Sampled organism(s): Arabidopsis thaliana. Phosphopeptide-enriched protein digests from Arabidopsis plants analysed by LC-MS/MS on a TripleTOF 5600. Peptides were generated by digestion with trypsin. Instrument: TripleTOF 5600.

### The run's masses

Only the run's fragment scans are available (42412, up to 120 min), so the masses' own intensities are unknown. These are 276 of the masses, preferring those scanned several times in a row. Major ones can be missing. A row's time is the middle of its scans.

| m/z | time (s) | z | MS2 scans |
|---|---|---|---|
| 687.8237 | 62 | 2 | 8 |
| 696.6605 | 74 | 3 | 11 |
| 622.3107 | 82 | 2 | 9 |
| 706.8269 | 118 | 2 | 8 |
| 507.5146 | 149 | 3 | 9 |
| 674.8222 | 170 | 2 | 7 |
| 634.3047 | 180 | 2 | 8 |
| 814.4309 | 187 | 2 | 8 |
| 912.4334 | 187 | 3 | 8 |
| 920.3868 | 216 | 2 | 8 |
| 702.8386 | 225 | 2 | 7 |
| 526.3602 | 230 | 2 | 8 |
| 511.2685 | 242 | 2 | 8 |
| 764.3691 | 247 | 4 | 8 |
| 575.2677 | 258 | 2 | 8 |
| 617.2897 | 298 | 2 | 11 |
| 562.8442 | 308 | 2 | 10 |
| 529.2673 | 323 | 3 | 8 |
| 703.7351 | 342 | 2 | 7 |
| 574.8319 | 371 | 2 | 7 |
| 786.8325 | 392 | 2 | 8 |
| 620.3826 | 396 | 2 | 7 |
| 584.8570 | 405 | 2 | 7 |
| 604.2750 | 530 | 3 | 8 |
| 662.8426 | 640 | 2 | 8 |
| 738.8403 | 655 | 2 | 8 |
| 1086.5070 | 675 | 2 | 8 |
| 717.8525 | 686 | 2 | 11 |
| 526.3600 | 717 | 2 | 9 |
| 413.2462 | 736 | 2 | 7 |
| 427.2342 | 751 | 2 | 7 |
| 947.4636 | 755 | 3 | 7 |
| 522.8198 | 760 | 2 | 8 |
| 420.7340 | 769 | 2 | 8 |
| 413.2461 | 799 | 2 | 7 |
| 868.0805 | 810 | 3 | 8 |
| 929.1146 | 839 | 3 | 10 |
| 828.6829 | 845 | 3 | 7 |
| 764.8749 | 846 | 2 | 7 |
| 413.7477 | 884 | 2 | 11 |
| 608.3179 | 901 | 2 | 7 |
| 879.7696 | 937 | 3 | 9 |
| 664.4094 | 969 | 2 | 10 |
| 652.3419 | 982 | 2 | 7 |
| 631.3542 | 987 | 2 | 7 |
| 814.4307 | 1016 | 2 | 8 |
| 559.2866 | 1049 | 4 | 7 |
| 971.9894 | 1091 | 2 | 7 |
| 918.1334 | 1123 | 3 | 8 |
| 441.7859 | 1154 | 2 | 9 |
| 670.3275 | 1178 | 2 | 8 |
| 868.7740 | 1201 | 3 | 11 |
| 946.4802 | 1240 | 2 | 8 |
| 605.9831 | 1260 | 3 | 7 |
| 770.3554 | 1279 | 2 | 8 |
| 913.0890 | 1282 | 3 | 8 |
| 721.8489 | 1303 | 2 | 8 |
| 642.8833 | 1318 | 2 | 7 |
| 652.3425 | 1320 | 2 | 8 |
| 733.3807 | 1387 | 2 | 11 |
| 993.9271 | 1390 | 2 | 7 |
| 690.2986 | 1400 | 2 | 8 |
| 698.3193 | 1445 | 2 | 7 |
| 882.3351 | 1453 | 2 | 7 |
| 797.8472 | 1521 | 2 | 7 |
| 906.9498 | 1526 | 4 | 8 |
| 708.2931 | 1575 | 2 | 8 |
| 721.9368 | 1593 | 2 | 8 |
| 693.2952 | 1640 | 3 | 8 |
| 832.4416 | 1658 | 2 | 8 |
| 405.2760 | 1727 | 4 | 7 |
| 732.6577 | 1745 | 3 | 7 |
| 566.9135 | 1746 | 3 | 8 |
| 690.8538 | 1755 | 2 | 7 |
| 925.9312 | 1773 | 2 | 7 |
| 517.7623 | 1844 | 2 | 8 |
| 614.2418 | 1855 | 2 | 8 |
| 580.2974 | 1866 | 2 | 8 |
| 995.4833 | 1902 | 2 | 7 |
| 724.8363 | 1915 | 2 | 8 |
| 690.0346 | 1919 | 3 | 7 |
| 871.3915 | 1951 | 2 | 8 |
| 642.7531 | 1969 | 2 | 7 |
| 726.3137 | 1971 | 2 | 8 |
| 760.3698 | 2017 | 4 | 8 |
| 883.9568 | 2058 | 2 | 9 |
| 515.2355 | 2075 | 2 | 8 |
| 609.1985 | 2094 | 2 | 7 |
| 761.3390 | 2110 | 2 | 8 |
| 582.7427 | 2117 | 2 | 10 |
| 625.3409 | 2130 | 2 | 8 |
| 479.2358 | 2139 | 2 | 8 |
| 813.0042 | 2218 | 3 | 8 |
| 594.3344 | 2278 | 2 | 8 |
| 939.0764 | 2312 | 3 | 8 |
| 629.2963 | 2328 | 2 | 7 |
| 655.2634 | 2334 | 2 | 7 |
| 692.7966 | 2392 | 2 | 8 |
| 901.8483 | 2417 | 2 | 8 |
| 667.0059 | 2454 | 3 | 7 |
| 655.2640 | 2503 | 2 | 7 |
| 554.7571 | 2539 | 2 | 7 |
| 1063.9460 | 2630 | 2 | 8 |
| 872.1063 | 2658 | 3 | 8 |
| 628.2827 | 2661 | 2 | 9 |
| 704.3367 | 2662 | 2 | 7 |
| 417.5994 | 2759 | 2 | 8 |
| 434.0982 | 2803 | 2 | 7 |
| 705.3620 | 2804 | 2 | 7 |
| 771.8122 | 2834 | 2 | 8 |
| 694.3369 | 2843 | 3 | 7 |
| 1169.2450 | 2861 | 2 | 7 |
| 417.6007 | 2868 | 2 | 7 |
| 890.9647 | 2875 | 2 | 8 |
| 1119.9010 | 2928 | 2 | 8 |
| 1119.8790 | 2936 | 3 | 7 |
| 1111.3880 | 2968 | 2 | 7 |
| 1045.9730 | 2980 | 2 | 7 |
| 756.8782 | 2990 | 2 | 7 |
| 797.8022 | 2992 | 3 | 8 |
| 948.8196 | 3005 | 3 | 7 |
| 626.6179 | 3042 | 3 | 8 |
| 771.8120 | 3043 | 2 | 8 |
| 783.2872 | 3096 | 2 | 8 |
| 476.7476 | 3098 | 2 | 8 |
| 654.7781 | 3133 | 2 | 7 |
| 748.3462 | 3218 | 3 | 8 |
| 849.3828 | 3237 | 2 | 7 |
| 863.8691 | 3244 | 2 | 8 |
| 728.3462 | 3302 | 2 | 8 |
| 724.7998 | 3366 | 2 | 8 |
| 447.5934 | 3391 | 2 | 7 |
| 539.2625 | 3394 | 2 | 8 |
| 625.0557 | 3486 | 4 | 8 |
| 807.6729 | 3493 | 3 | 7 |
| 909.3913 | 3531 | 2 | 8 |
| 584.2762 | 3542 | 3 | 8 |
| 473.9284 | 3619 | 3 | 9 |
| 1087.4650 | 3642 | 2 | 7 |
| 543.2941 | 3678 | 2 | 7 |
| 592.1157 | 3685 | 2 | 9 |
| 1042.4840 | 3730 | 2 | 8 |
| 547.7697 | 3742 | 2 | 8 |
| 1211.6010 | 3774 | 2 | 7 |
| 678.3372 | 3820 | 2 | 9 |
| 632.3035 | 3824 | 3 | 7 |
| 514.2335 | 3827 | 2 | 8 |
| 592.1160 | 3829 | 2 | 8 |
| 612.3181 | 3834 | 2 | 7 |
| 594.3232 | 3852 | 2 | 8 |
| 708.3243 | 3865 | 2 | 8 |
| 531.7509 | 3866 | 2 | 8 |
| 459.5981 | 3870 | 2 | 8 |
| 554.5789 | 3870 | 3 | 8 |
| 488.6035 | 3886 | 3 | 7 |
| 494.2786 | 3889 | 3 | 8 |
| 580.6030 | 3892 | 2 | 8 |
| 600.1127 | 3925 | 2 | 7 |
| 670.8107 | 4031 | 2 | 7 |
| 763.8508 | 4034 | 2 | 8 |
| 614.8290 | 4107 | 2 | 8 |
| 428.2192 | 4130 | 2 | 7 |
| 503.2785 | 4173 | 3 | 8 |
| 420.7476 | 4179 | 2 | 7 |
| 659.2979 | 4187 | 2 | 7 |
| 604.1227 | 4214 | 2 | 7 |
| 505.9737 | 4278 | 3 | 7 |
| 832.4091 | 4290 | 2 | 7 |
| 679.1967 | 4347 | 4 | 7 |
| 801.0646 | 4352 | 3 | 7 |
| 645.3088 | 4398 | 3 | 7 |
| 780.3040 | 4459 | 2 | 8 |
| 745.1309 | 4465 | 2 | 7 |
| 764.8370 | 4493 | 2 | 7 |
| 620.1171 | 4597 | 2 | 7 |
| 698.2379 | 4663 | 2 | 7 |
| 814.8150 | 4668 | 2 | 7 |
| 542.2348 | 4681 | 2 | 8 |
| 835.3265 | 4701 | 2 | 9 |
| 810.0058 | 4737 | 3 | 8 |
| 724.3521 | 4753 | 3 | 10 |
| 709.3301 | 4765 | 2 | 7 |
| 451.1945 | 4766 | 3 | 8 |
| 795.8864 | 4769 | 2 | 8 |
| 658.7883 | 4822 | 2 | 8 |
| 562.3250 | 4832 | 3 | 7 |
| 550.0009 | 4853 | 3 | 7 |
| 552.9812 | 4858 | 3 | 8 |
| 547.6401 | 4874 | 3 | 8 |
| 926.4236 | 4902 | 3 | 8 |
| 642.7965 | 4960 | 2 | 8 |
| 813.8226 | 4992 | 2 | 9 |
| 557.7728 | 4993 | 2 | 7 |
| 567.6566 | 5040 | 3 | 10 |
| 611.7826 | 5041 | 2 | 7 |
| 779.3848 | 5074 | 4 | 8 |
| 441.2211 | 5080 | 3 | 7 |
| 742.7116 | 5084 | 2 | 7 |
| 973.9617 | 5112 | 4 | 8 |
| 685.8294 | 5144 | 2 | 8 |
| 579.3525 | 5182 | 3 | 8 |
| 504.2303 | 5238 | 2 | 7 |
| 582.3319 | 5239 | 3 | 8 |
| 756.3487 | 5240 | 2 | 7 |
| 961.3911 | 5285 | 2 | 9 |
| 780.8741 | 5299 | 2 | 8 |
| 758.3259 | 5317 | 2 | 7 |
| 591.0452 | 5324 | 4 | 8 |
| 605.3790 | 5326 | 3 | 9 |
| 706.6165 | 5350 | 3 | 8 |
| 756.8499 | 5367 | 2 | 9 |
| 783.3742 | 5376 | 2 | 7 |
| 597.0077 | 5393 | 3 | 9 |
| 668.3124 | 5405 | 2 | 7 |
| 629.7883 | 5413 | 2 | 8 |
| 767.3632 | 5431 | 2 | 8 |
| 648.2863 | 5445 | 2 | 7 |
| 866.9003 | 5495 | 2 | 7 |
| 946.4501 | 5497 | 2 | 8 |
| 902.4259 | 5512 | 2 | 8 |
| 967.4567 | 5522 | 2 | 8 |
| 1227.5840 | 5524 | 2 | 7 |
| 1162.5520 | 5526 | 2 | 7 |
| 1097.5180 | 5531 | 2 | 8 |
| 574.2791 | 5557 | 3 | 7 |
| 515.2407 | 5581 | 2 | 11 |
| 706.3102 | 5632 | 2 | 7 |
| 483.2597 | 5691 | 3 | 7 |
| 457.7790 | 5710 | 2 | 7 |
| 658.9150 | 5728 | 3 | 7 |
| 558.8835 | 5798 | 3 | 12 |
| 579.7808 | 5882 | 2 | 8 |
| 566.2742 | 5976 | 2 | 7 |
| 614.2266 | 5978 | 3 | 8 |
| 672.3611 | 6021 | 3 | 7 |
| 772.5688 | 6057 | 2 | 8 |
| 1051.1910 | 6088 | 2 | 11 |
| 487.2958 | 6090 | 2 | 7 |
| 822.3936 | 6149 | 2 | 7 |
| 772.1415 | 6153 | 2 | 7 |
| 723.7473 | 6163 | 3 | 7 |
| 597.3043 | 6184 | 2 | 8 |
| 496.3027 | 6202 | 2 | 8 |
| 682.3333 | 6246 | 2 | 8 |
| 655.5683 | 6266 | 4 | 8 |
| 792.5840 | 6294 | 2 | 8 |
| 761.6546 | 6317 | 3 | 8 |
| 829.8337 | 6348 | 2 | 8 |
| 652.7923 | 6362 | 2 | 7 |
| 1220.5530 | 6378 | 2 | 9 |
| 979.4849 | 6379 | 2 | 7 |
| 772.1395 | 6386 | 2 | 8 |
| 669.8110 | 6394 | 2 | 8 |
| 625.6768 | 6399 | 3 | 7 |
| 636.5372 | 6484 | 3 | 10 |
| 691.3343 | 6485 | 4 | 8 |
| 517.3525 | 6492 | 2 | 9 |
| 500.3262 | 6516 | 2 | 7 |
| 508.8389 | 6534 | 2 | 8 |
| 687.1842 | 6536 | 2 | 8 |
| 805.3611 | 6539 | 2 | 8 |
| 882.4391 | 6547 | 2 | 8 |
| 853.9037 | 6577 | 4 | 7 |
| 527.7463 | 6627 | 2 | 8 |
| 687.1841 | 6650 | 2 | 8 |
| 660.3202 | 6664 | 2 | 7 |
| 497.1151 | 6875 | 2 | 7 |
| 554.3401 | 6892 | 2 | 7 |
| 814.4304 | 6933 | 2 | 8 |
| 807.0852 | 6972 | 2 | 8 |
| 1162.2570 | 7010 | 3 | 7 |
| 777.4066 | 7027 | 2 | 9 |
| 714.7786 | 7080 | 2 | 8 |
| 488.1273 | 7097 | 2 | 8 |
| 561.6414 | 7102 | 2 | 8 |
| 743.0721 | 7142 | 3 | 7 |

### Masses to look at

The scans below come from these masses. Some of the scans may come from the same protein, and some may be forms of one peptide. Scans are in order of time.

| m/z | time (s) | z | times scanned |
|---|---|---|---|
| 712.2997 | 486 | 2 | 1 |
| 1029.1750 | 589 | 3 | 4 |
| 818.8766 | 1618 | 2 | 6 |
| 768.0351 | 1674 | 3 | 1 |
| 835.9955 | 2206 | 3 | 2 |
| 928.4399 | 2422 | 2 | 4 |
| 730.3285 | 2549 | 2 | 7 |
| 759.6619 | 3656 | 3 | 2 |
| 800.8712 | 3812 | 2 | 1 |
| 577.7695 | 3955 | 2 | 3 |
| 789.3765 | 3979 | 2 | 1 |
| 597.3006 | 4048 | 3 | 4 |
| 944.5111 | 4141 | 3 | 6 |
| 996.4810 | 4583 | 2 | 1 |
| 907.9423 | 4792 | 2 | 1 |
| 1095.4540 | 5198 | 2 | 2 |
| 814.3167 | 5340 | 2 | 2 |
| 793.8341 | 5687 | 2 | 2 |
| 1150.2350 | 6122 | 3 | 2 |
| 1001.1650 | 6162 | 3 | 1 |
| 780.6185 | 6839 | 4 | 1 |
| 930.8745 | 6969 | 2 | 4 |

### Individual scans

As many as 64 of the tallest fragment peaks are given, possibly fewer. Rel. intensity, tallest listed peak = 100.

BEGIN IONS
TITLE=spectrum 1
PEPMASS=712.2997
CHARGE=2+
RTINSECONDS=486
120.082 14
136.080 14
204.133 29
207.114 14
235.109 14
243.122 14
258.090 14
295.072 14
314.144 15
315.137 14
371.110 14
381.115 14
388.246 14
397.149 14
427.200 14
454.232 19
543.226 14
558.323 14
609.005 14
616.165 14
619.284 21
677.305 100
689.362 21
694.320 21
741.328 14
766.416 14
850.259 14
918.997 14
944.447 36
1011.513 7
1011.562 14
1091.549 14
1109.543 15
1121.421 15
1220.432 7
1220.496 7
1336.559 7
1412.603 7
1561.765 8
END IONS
Sequences that fit:
1. AYFDS(ph)ADWALGK (98%)
Peaks accounted for: 944.447 y9-H3PO4, 204.133 y2, 689.362 y6, 120.082 immonium F, 207.114 a2, 235.109 b2, 388.246 y4, 850.259 b7, 1091.549 y10-H3PO4, 1220.496 b10

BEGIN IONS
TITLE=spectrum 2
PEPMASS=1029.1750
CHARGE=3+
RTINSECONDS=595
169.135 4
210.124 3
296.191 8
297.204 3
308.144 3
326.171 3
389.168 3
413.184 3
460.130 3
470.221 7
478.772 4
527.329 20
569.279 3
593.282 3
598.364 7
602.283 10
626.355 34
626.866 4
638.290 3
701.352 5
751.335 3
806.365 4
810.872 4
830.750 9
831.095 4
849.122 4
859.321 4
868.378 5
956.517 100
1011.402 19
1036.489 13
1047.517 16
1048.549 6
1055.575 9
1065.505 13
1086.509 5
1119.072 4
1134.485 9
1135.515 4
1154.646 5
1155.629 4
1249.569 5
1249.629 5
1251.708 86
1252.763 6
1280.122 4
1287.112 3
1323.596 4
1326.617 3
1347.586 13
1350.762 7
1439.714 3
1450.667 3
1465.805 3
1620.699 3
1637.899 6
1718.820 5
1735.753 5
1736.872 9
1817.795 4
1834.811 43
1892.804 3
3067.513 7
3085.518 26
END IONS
Sequences that fit:
1. DLS(ph)PPSTADAVNVTATDVPVVPSSSAPGVVR (70%)
2. DLSPPS(ph)TADAVNVTATDVPVVPSSSAPGVVR (15%)
3. DLSPPST(ph)ADAVNVTATDVPVVPSSSAPGVVR (5%)
Peaks accounted for (top candidate): 956.517 y10, 1251.708 y13, 1834.811 b18, 626.355 y13++, 3085.518 parent, 527.329 y5, 1347.586 b13, 1036.489 b11-H3PO4, 1055.575 y11, 1134.485 b11, 1736.872 b18-H3PO4, 598.364 y6, 1350.762 y14, 1637.899 y17, 1154.646 y12, 1735.753 b17, 1249.629 b13-H3PO4, 1119.072 y23++, 1817.795 b18-NH3, 478.772 y10++, 626.866 y13++ isotope, 751.335 b8-H3PO4, 1465.805 y15, 1620.699 b16, 389.168 int TATD

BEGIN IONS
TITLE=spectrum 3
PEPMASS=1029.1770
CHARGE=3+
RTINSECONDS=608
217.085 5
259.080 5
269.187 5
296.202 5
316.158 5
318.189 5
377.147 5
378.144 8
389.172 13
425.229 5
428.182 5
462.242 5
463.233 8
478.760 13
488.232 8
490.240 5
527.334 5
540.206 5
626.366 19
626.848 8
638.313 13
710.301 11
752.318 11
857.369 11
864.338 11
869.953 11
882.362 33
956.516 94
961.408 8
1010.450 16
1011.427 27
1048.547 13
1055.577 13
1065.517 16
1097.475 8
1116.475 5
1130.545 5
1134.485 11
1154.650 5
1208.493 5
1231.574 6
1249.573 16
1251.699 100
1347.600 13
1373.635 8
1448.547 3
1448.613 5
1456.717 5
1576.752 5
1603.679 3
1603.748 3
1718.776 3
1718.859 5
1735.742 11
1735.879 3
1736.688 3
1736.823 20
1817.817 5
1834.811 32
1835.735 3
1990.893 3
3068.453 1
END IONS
Sequences that fit:
1. DLSPPS(ph)TADAVNVTATDVPVVPSSSAPGVVR (40%)
2. DLS(ph)PPSTADAVNVTATDVPVVPSSSAPGVVR (25%)
3. DLSPPST(ph)ADAVNVTATDVPVVPSSSAPGVVR (20%)
Peaks accounted for (top candidate): 1251.699 y13, 956.516 y10, 1834.811 b18, 1736.823 b18-H3PO4, 626.366 y13++, 1249.573 b13-H3PO4, 478.760 y10++, 1055.577 y11, 1347.600 b13, 389.172 int TATD, 869.953 y18++, 1134.485 b11, 1735.742 b17, 217.085 int TD, 296.202 int VPV, 316.158 b3, 527.334 y5, 1116.475 b11-H2O, 1154.650 y12, 1448.613 b14, 1817.817 b18-NH3, 1603.679 b16-NH3, 1718.776 b17-NH3

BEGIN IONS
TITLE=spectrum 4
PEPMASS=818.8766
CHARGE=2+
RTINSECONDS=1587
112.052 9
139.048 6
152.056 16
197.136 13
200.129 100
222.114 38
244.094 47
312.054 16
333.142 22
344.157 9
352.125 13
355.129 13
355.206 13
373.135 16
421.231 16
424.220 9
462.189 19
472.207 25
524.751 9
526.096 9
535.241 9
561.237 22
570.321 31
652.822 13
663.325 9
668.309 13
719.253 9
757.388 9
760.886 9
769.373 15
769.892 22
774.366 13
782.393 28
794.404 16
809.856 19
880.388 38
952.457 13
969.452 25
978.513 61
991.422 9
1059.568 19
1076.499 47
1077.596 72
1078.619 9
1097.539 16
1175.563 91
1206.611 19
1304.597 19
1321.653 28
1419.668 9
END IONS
Sequences that fit:
1. ALS(ph)TSKPDPVVEDQA (65%)
2. ALSTS(ph)KPDPVVEDQA (20%)
3. ALST(ph)SKPDPVVEDQA (10%)
Peaks accounted for (top candidate): 1175.563 b11, 1077.596 b11-H3PO4, 978.513 b10-H3PO4, 1076.499 b10, 244.094 int DQ, 880.388 b8, 570.321 b6-H3PO4, 782.393 b8-H3PO4, 1321.653 b13-H3PO4, 472.207 int VEDQ, 969.452 y9, 333.142 y3, 561.237 y5, 769.892 parent-H3PO4++, 809.856 parent-H2O++, 462.189 y4, 1206.611 b12-H3PO4, 1304.597 b12, 373.135 int EDQ, 1097.539 y10, 352.125 b3, 355.129 int EDQ-H2O, 355.206 b4-H3PO4, 652.822 b12++, 668.309 b6, 774.366 b14++, 952.457 y9-NH3, 757.388 y7, 1419.668 b13

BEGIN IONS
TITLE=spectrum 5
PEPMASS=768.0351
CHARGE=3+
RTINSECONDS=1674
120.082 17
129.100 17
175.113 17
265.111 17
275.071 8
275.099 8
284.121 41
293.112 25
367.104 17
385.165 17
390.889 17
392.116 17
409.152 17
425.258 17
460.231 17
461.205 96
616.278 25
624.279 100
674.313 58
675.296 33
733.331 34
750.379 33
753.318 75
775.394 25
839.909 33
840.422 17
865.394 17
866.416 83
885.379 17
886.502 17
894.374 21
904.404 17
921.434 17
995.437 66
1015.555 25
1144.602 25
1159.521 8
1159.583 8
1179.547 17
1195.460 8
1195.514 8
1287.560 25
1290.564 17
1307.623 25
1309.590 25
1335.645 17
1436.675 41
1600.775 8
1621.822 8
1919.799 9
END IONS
Sequences that fit:
1. KLPGETIFEEYELEYGNDR (99%)
Peaks accounted for: 624.279 y5, 461.205 y4, 866.416 y7, 753.318 y6, 995.437 y8, 284.121 int PGE, 1436.675 b12, 839.909 b14++, 293.112 int EY, 775.394 b13++, 1015.555 b9, 1144.602 b10, 1287.560 y10, 1307.623 b11, 120.082 immonium F, 175.113 y1, 385.165 int PGET, 840.422 b14++ isotope, 886.502 b8, 921.434 b15++, 275.099 int EY-H2O

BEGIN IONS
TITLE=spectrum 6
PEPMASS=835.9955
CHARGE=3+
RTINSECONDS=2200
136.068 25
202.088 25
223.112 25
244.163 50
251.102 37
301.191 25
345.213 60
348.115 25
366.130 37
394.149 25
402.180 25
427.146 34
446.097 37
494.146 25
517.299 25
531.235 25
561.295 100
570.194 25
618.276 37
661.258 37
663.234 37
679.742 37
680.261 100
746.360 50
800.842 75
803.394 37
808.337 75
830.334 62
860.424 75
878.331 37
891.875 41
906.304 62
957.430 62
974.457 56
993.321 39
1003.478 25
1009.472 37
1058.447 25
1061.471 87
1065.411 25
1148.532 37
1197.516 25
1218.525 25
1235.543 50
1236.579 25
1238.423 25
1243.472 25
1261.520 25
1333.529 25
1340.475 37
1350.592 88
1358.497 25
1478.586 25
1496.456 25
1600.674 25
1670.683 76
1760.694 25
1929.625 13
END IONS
Sequences that fit:
1. YDS(ph)FNAQSYDSSSNNNASETPK (90%)
Peaks accounted for: 561.295 y5, 680.261 b6-H3PO4, 1350.592 y13, 1061.471 y10, 800.842 y15++, 808.337 b7-H3PO4, 860.424 y8, 830.334 parent-NH3+++, 906.304 b7, 957.430 y18++, 345.213 y3, 974.457 y9, 244.163 y2, 746.360 y7, 1235.543 y12, 891.875 y17-NH3++, 993.321 b8, 251.102 a2, 366.130 int SYD, 446.097 b3, 618.276 y12++, 1340.475 b11-H2O, 1148.532 y11, 348.115 b3-H3PO4, 531.235 y10++, 1058.447 b9-H3PO4, 1218.525 y12-NH3, 1333.529 y13-NH3, 1358.497 b11, 1600.674 y15

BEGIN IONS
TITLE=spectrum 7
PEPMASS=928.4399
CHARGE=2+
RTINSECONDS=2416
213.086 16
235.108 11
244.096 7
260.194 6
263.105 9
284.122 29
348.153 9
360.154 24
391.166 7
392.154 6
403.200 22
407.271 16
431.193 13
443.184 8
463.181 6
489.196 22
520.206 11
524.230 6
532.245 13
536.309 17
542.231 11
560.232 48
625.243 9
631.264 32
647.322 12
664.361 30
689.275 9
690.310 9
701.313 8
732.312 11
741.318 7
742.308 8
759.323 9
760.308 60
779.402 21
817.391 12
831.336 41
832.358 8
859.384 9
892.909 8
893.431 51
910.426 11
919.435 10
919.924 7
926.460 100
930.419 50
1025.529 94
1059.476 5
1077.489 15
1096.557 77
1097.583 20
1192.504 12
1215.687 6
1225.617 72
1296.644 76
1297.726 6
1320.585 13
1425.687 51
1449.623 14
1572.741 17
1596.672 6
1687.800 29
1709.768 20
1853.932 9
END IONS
Sequences that fit:
1. APDFEAEAVFDQEFIK (99%)
Peaks accounted for: 926.460 y7, 1025.529 y8, 1096.557 y9, 1296.644 y11, 1225.617 y10, 760.308 b7, 1425.687 y12, 930.419 b9, 560.232 b5, 831.336 b8, 631.264 b6, 664.361 y5, 284.122 b3, 1687.800 y14, 360.154 int PDF, 403.200 a4, 489.196 int PDFE, 779.402 y6, 1709.768 b15, 536.309 y4, 1572.741 y13, 407.271 y3, 213.086 int PD, 1077.489 b10, 1449.623 b13, 1320.585 b12, 532.245 a5, 431.193 b4, 647.322 y5-NH3, 1192.504 b11, 235.108 int DF-CO, 542.231 b5-H2O, 520.206 int FDQE, 732.312 a7, 919.435 parent-H2O++, 689.275 int PDFEAE, 263.105 int DF, 348.153 int FEA, 892.909 y15++, 742.308 b7-H2O, 391.166 int FDQ, 919.924 parent-NH3++, 244.096 int DQ, 463.181 int DFEA, 1596.672 b14, 260.194 y2, 1059.476 b10-H2O

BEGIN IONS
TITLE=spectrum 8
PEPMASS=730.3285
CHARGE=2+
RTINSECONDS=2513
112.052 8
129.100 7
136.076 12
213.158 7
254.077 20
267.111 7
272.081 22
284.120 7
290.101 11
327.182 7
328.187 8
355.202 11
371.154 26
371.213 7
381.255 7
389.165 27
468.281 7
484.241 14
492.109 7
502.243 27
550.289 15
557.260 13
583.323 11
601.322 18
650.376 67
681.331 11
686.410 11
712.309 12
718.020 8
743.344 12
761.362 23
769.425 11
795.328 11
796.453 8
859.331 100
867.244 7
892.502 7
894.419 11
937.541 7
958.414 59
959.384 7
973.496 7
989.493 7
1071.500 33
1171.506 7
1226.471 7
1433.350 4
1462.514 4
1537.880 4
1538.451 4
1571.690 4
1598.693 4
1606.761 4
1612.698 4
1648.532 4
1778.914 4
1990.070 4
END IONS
Sequences that fit:
1. DSSVLVSVSS(ph)PM(ox)R (65%)
2. DSSVLVSVS(ph)SPM(ox)R (20%)
3. none of these (15%)
Peaks accounted for (top candidate): 859.331 y7, 958.414 y8, 1071.500 y9, 389.165 b4, 502.243 b5, 371.154 b4-H2O, 761.362 y7-H3PO4, 272.081 b3-H2O, 601.322 b6, 484.241 b5-H2O, 290.101 b3, 583.323 b6-H2O, 681.331 parent-H3PO4++, 769.425 b8-H2O, 894.419 y8-CH4SO, 213.158 int VL, 973.496 y9-H3PO4

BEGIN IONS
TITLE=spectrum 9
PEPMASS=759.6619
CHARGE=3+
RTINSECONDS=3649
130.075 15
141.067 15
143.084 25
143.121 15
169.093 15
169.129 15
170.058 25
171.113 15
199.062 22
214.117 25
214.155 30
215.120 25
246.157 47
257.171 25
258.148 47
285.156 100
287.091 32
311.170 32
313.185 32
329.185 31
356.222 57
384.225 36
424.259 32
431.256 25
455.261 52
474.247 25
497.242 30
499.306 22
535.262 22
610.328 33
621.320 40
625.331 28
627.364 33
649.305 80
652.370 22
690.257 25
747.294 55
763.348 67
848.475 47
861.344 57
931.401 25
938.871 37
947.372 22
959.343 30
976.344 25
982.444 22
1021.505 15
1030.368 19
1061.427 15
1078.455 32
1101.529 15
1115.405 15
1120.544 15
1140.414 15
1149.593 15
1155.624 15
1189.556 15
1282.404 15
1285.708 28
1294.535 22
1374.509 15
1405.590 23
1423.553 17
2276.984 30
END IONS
Sequences that fit:
1. AAAAVASTLESEEADNGGGYS(ph)AR (99%)
Peaks accounted for: 285.156 b4, 649.305 y7-H3PO4, 763.348 y8-H3PO4, 861.344 y8, 747.294 y7, 455.261 b6, 246.157 y2, 258.148 int VAS, 938.871 y18-NH3++, 384.225 b5, 313.185 int AAAV, 1078.455 y11-H3PO4, 329.185 int AVAS, 2276.984 parent, 959.343 y9-NH3, 625.331 b8-H2O, 143.084 b2, 214.117 b3, 690.257 y6, 976.344 y9, 535.262 y5-H3PO4, 947.372 y18++, 1294.535 y13-H3PO4, 1030.368 y10-NH3, 1423.553 y14-H3PO4, 143.121 int AV-CO, 171.113 int AV, 1101.529 b12, 1374.509 y13-H2O

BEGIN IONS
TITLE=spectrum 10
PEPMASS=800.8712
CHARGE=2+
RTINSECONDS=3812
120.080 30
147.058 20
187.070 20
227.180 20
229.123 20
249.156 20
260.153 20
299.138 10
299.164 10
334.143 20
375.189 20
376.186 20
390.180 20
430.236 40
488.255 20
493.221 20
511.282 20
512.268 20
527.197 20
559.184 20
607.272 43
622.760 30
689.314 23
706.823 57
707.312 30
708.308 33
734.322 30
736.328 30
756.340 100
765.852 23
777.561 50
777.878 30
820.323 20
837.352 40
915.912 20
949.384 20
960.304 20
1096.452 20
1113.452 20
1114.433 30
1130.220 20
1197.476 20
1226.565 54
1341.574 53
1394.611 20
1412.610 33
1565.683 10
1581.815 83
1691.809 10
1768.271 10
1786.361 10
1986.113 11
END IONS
Sequences that fit:
1. DTYLNTEEFIDAVA (99%)
Peaks accounted for: 1226.565 b10, 1341.574 b11, 607.272 b5, 837.352 b7, 708.308 b6, 1412.610 b12, 120.080 immonium F, 260.153 y3, 375.189 y4, 376.186 int FID, 488.255 y5, 493.221 b4, 820.323 b7-NH3, 949.384 b8-NH3, 1096.452 b9-NH3, 1113.452 b9, 1394.611 b12-H2O

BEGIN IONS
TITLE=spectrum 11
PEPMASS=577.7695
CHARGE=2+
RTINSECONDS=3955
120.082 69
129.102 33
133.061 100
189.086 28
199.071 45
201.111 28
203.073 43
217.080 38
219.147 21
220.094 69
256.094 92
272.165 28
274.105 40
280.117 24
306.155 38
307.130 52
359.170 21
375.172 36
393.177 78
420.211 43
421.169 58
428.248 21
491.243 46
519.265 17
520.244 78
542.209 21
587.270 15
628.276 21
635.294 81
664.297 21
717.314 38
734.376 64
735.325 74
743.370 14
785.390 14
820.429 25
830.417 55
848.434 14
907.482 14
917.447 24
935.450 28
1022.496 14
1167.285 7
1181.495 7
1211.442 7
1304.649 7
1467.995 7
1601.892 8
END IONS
Sequences that fit:
1. DTGFVGSALSSN (99%)
Peaks accounted for: 133.061 y1, 256.094 b3-H2O, 635.294 y7, 393.177 a4, 520.244 b5, 735.325 b8, 120.082 immonium F, 220.094 y2, 734.376 y8, 421.169 b4, 830.417 b9-H2O, 307.130 y3, 491.243 y5, 199.071 b2-H2O, 203.073 y2-NH3, 420.211 y4, 274.105 b3, 217.080 b2, 717.314 b8-H2O, 189.086 a2, 272.165 int SAL, 935.450 b10, 820.429 a9, 917.447 b10-H2O, 664.297 b7, 848.434 b9, 1022.496 b11

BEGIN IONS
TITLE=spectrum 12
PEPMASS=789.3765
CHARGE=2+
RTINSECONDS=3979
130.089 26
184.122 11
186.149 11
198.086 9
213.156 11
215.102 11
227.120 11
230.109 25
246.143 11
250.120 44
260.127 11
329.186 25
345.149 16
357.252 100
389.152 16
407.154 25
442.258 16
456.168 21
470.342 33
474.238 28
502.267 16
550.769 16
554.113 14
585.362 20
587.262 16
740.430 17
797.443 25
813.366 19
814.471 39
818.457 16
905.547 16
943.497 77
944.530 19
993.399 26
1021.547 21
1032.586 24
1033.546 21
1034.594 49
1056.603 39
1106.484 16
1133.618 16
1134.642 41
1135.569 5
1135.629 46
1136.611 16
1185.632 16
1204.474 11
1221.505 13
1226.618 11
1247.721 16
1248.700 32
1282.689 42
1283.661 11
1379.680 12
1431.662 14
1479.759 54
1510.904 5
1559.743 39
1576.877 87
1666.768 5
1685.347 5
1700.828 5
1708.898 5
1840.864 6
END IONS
Sequences that fit:
1. QS(ph)PEIEQTDIPIK (99%)
Peaks accounted for: 357.252 y3, 943.497 y8, 1282.689 y11, 1056.603 y9, 814.471 y7, 470.342 y4, 130.089 y1-NH3, 993.399 b8, 797.443 y7-NH3, 585.362 y5, 1185.632 y10, 1431.662 b12, 1221.505 b10, 1204.474 b10-NH3, 198.086 b2-H3PO4

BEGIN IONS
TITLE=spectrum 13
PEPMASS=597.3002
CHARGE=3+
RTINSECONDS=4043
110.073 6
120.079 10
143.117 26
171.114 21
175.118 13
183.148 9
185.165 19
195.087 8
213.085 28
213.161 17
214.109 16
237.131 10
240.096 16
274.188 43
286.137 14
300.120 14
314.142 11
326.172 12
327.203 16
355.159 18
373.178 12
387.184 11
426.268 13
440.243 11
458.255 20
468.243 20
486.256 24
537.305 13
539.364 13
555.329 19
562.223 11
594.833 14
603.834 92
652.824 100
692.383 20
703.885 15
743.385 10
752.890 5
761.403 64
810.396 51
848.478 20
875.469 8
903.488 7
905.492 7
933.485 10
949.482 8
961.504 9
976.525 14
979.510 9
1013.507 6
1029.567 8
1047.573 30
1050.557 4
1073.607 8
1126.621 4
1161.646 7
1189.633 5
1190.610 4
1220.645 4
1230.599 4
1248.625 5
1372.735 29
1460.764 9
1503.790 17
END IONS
Sequences that fit:
1. AVDSLPLPRPSS(ph)SEVR (35%)
2. AVDSLPLPRPSSS(ph)EVR (30%)
3. AVDSLPLPRPS(ph)SSEVR (25%)
Peaks accounted for (top candidate): 652.824 y11++, 603.834 y11-H3PO4++, 761.403 y14-H3PO4++, 810.396 y14++, 274.188 y2, 143.117 a2, 486.256 b5, 171.114 b2, 458.255 a5, 468.243 b5-H2O, 355.159 b4-H2O, 703.885 y13-H3PO4++, 286.137 b3, 175.118 y1, 373.178 b4, 1029.567 b10-NH3, 752.890 y13++
Probably mixed in: VLVNIEQQSPDIAQGVHGHLTK (4+), giving 213.161 b2, 426.268 b4, 539.364 b5, 555.329 y5, 692.383 y6, 848.478 y8, 976.525 y9, 1047.573 y10, 1372.735 y13

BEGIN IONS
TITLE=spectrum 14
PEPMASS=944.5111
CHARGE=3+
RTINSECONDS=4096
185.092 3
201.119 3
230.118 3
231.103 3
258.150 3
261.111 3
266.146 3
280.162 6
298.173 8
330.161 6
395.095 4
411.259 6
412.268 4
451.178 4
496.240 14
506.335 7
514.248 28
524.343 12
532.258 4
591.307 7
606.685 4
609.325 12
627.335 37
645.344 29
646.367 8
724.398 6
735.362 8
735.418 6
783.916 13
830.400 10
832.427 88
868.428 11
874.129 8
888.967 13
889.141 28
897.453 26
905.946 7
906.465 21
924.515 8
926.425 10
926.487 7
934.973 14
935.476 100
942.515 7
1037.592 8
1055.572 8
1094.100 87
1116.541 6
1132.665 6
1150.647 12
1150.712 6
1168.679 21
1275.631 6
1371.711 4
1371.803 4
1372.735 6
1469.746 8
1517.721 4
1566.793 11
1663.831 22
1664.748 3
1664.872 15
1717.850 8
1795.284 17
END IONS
Sequences that fit:
1. SIETTIPSIILPPPPPGPLS(ph)PVTTAQK (70%)
2. SIETTIPSIILPPPPPGPLSPVTT(ph)AQK (10%)
3. SIETTIPSIILPPPPPGPLSPVT(ph)TAQK (10%)
Peaks accounted for (top candidate): 832.427 y16++, 1094.100 y21++, 627.335 b6-H2O, 645.344 b6, 514.248 b5-H2O, 1663.831 y16, 1168.679 b11, 783.916 y15++, 888.967 y17++, 524.343 int PSIIL, 1150.647 y22++, 1566.793 y15, 1469.746 y14, 735.362 y14++, 298.173 int IPS, 1037.592 b10-H2O, 924.515 b9-H2O, 1055.572 b10, 942.515 b9, 1275.631 y12, 280.162 int IPS-H2O, 330.161 b3, 411.259 int IPSI, 724.398 b7-H2O, 1372.735 y13, 532.258 b5, 1371.803 y14-H3PO4, 185.092 int PS, 201.119 b2, 258.150 y2-NH3, 266.146 y5-NH3++

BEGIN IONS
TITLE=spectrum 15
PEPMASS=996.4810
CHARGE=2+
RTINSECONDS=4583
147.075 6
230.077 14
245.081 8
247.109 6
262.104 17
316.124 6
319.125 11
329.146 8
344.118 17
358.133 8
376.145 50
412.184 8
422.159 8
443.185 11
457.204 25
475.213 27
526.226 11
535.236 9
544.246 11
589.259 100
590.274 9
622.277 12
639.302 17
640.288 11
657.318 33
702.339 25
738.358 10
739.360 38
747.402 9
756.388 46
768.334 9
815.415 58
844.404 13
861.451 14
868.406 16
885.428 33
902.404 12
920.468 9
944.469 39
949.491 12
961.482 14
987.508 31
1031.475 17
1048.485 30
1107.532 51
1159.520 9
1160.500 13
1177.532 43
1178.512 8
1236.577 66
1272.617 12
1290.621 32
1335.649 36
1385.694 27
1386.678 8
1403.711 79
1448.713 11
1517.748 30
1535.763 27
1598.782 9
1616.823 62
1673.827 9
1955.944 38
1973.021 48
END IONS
Sequences that fit:
1. DNNLSLVEYELINVGGDQ (99%)
Peaks accounted for: 589.259 y6, 1403.711 b12, 1236.577 y11, 1616.823 b14, 815.415 y8, 1107.532 y10, 376.145 y4, 756.388 b7, 1177.532 b10, 944.469 y9, 739.360 b7-NH3, 1335.649 y12, 885.428 b8, 657.318 b6, 1290.621 b11, 1048.485 b9, 1517.748 b13, 1385.694 b12-H2O, 475.213 y5, 1535.763 y14, 457.204 b4, 702.339 y7, 1031.475 b9-NH3, 262.104 y2, 344.118 b3, 639.302 b6-H2O, 868.406 b8-NH3, 230.077 b2, 1160.500 b10-NH3, 1272.617 b11-H2O, 640.288 b6-NH3, 544.246 b5, 526.226 b5-H2O, 319.125 y3, 1448.713 y13, 535.236 int EYEL, 1159.520 b10-H2O, 1673.827 b15, 1598.782 b14-H2O, 1386.678 b12-NH3, 358.133 y4-H2O, 245.081 y2-NH3, 329.146 int VGGD, 422.159 int EYE, 147.075 y1, 316.124 a3

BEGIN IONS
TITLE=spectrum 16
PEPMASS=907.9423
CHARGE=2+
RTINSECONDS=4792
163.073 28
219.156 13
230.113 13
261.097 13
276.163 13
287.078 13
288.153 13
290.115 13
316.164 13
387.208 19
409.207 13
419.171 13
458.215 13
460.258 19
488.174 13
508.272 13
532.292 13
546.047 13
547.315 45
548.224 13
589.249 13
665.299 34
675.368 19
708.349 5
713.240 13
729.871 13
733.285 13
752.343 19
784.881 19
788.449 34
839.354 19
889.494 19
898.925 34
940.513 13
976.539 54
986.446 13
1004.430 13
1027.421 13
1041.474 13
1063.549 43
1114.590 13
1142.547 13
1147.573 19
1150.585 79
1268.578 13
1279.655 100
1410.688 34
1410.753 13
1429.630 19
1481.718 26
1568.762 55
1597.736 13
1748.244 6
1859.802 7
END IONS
Sequences that fit:
1. FVSAMESSSTIQSEIAK (99%)
Peaks accounted for: 1279.655 y12, 1150.585 y11, 1568.762 y15, 976.539 y9, 547.315 y5, 1063.549 y10, 1410.688 y13, 898.925 parent-H2O++, 665.299 b6, 788.449 y7, 1481.718 y14, 387.208 b4-H2O, 460.258 y4, 675.368 y6, 752.343 b7, 784.881 y15++, 839.354 b8, 889.494 y8, 219.156 a2, 290.115 int SAM, 316.164 b3-H2O, 532.292 y10++, 1027.421 b10, 1268.578 b12, 1597.736 b15

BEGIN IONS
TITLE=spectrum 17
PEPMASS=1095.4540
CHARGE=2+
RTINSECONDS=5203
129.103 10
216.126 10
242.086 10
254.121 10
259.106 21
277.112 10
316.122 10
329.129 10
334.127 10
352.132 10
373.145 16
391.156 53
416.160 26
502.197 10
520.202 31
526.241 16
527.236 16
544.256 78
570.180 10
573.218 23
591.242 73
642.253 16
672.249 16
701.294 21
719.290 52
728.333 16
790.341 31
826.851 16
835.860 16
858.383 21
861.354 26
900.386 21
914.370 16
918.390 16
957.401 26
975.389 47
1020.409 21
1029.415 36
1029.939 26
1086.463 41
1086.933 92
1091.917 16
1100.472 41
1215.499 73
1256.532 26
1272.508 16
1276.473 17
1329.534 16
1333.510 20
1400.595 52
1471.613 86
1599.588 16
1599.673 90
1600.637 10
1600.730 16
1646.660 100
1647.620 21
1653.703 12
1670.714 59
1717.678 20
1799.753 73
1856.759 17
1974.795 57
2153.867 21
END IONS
Sequences that fit:
1. KSPC(cam)APSEGGEDGGAAQAEGGSGN (99%)
Peaks accounted for: 1646.660 y19, 1086.933 parent-NH3++, 1599.673 b17, 1471.613 b16, 544.256 b5, 1799.753 b19, 591.242 y7, 1215.499 b12, 1670.714 b18, 1974.795 y22, 391.156 y5, 1400.595 b15, 719.290 y8, 975.389 y12, 1086.463 parent-H2O++, 1100.472 b11, 1029.415 b23++, 520.202 y6, 790.341 y9, 957.401 b21++, 416.160 int SPC(cam)A, 861.354 y10, 573.218 y7-H2O, 259.106 y3-H2O, 701.294 y8-H2O, 900.386 b19++, 1020.409 b23-H2O++, 1717.678 y20, 1333.510 y16, 1276.473 y15, 1856.759 b20, 642.253 int PC(cam)APSE, 373.145 y5-H2O, 526.241 b5-H2O, 527.236 b5-NH3, 728.333 b7, 826.851 b18-H2O++, 835.860 b18++, 914.370 b9, 918.390 y11, 1272.508 b13, 1329.534 b14, 1653.703 b18-NH3, 216.126 b2, 277.112 y3, 316.122 y4-H2O, 329.129 int PC(cam)A, 334.127 y4, 502.197 y6-H2O

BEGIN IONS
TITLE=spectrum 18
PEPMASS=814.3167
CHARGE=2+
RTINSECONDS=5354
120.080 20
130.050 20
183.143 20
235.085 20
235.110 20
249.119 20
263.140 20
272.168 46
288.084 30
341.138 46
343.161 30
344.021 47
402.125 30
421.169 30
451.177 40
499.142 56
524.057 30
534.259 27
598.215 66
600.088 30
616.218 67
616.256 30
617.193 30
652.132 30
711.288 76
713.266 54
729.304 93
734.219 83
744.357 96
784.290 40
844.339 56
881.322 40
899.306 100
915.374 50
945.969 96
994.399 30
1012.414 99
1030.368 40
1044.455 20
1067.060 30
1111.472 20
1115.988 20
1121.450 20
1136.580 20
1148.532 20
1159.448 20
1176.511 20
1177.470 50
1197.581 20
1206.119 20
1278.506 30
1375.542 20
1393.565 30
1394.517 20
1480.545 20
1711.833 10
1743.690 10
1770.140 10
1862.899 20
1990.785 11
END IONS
Sequences that fit:
1. GGDGDDVIDADFTDSQ(deam) (80%)
2. none of these (20%)
Peaks accounted for: 899.306 y8, 1012.414 y9, 729.304 b8, 711.288 b8-H2O, 616.218 b7, 598.215 y5, 499.142 b6-H2O, 844.339 b9, 713.266 y6, 915.374 b10, 1177.470 b12, 784.290 y7, 451.177 y4, 881.322 y8-H2O, 1030.368 b11, 1393.565 b14, 288.084 int DGD, 402.125 b5, 994.399 y9-H2O, 1278.506 b13, 1375.542 b14-H2O, 120.080 immonium F, 130.050 y1-H2O, 235.085 y2, 249.119 int FT, 1111.472 y10, 1159.448 b12-H2O, 1480.545 b15

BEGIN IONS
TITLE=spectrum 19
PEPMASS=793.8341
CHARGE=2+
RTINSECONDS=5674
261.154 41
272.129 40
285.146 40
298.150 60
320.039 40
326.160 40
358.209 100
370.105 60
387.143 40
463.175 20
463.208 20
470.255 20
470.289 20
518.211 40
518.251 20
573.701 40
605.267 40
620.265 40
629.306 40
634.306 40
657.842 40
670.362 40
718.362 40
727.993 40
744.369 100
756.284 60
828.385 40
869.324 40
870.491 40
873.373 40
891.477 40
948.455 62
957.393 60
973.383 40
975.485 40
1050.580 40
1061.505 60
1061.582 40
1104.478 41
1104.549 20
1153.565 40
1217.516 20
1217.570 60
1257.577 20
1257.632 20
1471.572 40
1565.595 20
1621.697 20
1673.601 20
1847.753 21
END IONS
Sequences that fit:
1. M(ox)SQLELQEELSS(ph)P (80%)
2. M(ox)SQLELQEELS(ph)SP (5%)
Peaks accounted for (top candidate): 1217.570 b10, 370.105 y3, 1104.478 b9, 272.129 y3-H3PO4, 605.267 b5, 718.362 b6, 828.385 b7-H2O, 869.324 y7, 1153.565 b10-CH4SO, 1471.572 b12

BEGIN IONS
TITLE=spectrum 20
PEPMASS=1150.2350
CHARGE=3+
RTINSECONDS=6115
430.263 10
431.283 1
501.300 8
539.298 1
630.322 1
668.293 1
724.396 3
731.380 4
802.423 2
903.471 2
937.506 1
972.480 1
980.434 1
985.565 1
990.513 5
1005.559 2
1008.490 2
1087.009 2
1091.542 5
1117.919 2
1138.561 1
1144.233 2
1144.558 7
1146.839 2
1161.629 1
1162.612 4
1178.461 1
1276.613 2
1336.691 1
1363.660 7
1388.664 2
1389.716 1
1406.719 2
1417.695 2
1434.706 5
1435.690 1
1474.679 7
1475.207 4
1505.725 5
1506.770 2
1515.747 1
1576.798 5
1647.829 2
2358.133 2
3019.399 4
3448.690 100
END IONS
Sequences that fit:
1. GKPLEQAPLASS(ph)SSAPSLAAAASNATSTATEAPSVK (30%)
2. GKPLEQAPLASSSS(ph)APSLAAAASNATSTATEAPSVK (25%)
3. GKPLEQAPLAS(ph)SSSAPSLAAAASNATSTATEAPSVK (20%)
4. GKPLEQAPLASSS(ph)SAPSLAAAASNATSTATEAPSVK (15%)
Peaks accounted for (top candidate): 3448.690 parent, 430.263 y4, 501.300 y5, 1144.558 parent-NH3+++, 1363.660 y14, 1474.679 b31++, 990.513 y10, 1434.706 y15, 1505.725 y16, 1091.542 y11, 1576.798 y17, 3019.399 b32, 731.380 y7, 1162.612 y12, 724.396 b7, 1144.233 parent-H2O+++, 1276.613 y13, 802.423 y8, 2358.133 b25, 1008.490 y22++, 1647.829 y18, 1087.009 b23++, 903.471 y9, 1406.719 b15-H3PO4, 1005.559 b10, 1417.695 y15-NH3, 1435.690 y15 isotope, 630.322 y6, 972.480 b20++, 1161.629 b12-H3PO4

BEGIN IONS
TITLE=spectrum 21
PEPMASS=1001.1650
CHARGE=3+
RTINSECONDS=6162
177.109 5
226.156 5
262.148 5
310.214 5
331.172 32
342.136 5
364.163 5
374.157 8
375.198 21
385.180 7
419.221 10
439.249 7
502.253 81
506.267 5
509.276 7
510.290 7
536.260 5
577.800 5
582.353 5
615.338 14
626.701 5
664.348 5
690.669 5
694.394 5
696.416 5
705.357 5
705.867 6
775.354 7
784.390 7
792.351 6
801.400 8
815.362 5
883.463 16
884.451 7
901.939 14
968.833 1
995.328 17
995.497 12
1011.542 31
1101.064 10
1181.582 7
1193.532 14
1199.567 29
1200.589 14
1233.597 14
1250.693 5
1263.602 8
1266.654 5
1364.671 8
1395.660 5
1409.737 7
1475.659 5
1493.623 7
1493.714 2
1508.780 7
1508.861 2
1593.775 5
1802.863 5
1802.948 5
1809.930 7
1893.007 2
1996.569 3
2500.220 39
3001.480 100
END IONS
Sequences that fit:
1. KPEDSQVVNTTPLVETAT(ph)PIADIPEEK (95%)
Peaks accounted for: 3001.480 parent, 502.253 y4, 2500.220 b23, 1011.542 y9, 1199.567 b11, 883.463 b8, 615.338 y5, 1200.589 b11 isotope, 901.939 y16++, 995.497 parent-NH3+++, 1101.064 b20++, 1263.602 y11, 801.400 y7, 1364.671 y12, 784.390 b7, 1181.582 b11-H2O, 1409.737 b13, 1508.780 b14, 1809.930 b17, 510.290 int PIADI, 705.867 b13++ isotope, 226.156 b2, 310.214 int PLV, 342.136 int PED, 506.267 y9++, 705.357 b13++, 1266.654 y23++, 1395.660 y13-H3PO4, 1475.659 y13-H2O, 1802.863 y16, 1493.714 y13, 1893.007 b18-H3PO4

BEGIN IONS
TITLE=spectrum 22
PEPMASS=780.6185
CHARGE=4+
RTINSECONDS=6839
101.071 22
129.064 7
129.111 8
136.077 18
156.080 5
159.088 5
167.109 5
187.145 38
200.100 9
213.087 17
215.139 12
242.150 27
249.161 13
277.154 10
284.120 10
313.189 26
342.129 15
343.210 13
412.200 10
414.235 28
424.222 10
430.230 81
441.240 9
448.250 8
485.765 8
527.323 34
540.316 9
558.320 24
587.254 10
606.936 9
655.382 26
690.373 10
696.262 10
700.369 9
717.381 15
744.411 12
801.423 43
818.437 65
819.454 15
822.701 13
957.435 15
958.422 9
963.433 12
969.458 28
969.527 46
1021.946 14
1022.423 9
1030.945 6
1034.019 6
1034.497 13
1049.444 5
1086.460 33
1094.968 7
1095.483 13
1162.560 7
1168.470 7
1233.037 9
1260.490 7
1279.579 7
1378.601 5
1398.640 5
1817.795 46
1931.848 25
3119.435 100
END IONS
Sequences that fit:
1. TLQALQYIQENPDEVC(gsh)PAGWKPGEK (85%)
2. none of these (15%)
Peaks accounted for: 3119.435 parent, 430.230 y4, 818.437 b7, 1817.795 y14, 969.527 y9, 801.423 y7, 187.145 a2, 527.323 b5, 1086.460 y17-NH3++, 414.235 b4, 242.150 int LQ, 655.382 b6, 313.189 int LQA, 1931.848 y15, 558.320 y5, 101.071 immonium Q, 136.077 immonium Y, 213.087 int PD, 819.454 b7 isotope, 342.129 int PDE, 957.435 y15-H2O++, 1021.946 y16-H2O++, 1095.483 y17++ isotope, 249.161 int YI-CO, 215.139 b2, 744.411 y6, 277.154 int YI, 412.200 int PAGW, 200.100 int QA, 441.240 int QALQ, 540.316 y5-H2O, 1022.423 y16-NH3++, 1233.037 y19++, 1094.968 y17++, 129.064 int AG, 1030.945 y16++

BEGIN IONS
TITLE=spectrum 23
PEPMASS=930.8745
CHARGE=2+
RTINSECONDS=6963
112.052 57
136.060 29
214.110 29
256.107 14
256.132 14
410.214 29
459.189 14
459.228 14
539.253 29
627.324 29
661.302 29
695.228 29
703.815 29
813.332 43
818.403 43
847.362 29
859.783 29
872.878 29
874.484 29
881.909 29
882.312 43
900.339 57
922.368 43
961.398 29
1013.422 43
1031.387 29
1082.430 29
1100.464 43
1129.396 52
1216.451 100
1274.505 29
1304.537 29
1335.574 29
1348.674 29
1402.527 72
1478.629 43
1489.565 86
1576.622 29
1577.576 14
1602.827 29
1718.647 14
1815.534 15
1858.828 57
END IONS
Sequences that fit:
1. AAAASSWSDNSGTESS(ph)PR (65%)
2. AAAASSWSDNSGTES(ph)SPR (30%)
Peaks accounted for (top candidate): 1216.451 y11, 1489.565 y13, 1402.527 y12, 900.339 y8, 1129.396 y10, 813.332 y7, 882.312 y8-H2O, 922.368 parent-NH3++, 1478.629 y14-H3PO4, 214.110 b3, 847.362 b9, 881.909 parent-H3PO4++, 961.398 b10, 1031.387 b11-NH3, 1304.537 y12-H3PO4, 1335.574 b14, 1576.622 y14, 459.228 b6, 1718.647 y16

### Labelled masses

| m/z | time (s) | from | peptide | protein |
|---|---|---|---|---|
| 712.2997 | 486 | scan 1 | AYFDS(ph)ADWALGK | MHJ24.11 |
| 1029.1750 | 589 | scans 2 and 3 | DLS(ph)PPSTADAVNVTATDVPVVPSSSAPGVVR (site uncertain) | IQD2 |
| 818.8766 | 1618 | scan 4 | ALS(ph)TSKPDPVVEDQA (site uncertain) | RPS2C |
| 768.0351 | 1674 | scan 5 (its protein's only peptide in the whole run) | KLPGETIFEEYELEYGNDR | APT3 (rests on one peptide) |
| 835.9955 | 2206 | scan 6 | YDS(ph)FNAQSYDSSSNNNASETPK | Calcium-binding EF hand family protein (A0A654ECX6) |
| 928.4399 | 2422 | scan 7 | APDFEAEAVFDQEFIK | BAS1 (or a close relative) |
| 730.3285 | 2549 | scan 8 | DSSVLVSVSS(ph)PM(ox)R (site uncertain) | DUF7081 domain-containing protein (A0A5S9XF08) |
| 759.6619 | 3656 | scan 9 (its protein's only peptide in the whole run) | AAAAVASTLESEEADNGGGYS(ph)AR | MPK8 (rests on one peptide) |
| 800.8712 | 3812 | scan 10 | DTYLNTEEFIDAVA | CICDH |
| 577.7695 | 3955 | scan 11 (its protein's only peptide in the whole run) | DTGFVGSALSSN | SBP1 (rests on one peptide) |
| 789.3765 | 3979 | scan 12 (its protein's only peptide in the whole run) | QS(ph)PEIEQTDIPIK | WRKY18 (rests on one peptide) |
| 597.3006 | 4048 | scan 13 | AVDSLPLPRPSS(ph)SEVR (site uncertain) | Flocculation protein (DUF1296) (Q0WUY5) |
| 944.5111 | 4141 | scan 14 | SIETTIPSIILPPPPPGPLS(ph)PVTTAQK (site uncertain) | hypothetical protein (A0A384KZ18) |
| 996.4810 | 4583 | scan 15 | DNNLSLVEYELINVGGDQ | At4g28440 |
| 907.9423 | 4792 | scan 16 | FVSAMESSSTIQSEIAK | SHM1 |
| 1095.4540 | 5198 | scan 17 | KSPC(cam)APSEGGEDGGAAQAEGGSGN | MHJ24.11 |
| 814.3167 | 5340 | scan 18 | GGDGDDVIDADFTDSQ(deam) (uncertain) | HSP70-6, if the peptide is right |
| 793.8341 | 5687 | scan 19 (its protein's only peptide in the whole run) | M(ox)SQLELQEELSS(ph)P (site uncertain) | NUP107 (rests on one peptide) |
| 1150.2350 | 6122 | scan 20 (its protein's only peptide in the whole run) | GKPLEQAPLASS(ph)SSAPSLAAAASNATSTATEAPSVK (site uncertain) | CTEXP (rests on one peptide) |
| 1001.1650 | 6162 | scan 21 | KPEDSQVVNTTPLVETAT(ph)PIADIPEEK | ERD10 |
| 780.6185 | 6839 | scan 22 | TLQALQYIQENPDEVC(gsh)PAGWKPGEK | BAS1 |
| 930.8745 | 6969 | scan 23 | AAAASSWSDNSGTESS(ph)PR (site uncertain) | DRP2B |

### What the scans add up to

- Scans 1 and 17: 2 peptides of AT5G64130 protein (MHJ24.11, A8MS32). These scans cover residues 78-89 and 117-140 of its 140 residues.
- Scans 7 and 22: 2 peptides of 2-Cys peroxiredoxin BAS1, chloroplastic (BAS1, Q96291). These scans cover residues 79-94 and 226-250 of its 266 residues. 1 of the peptides could also come from a close relative.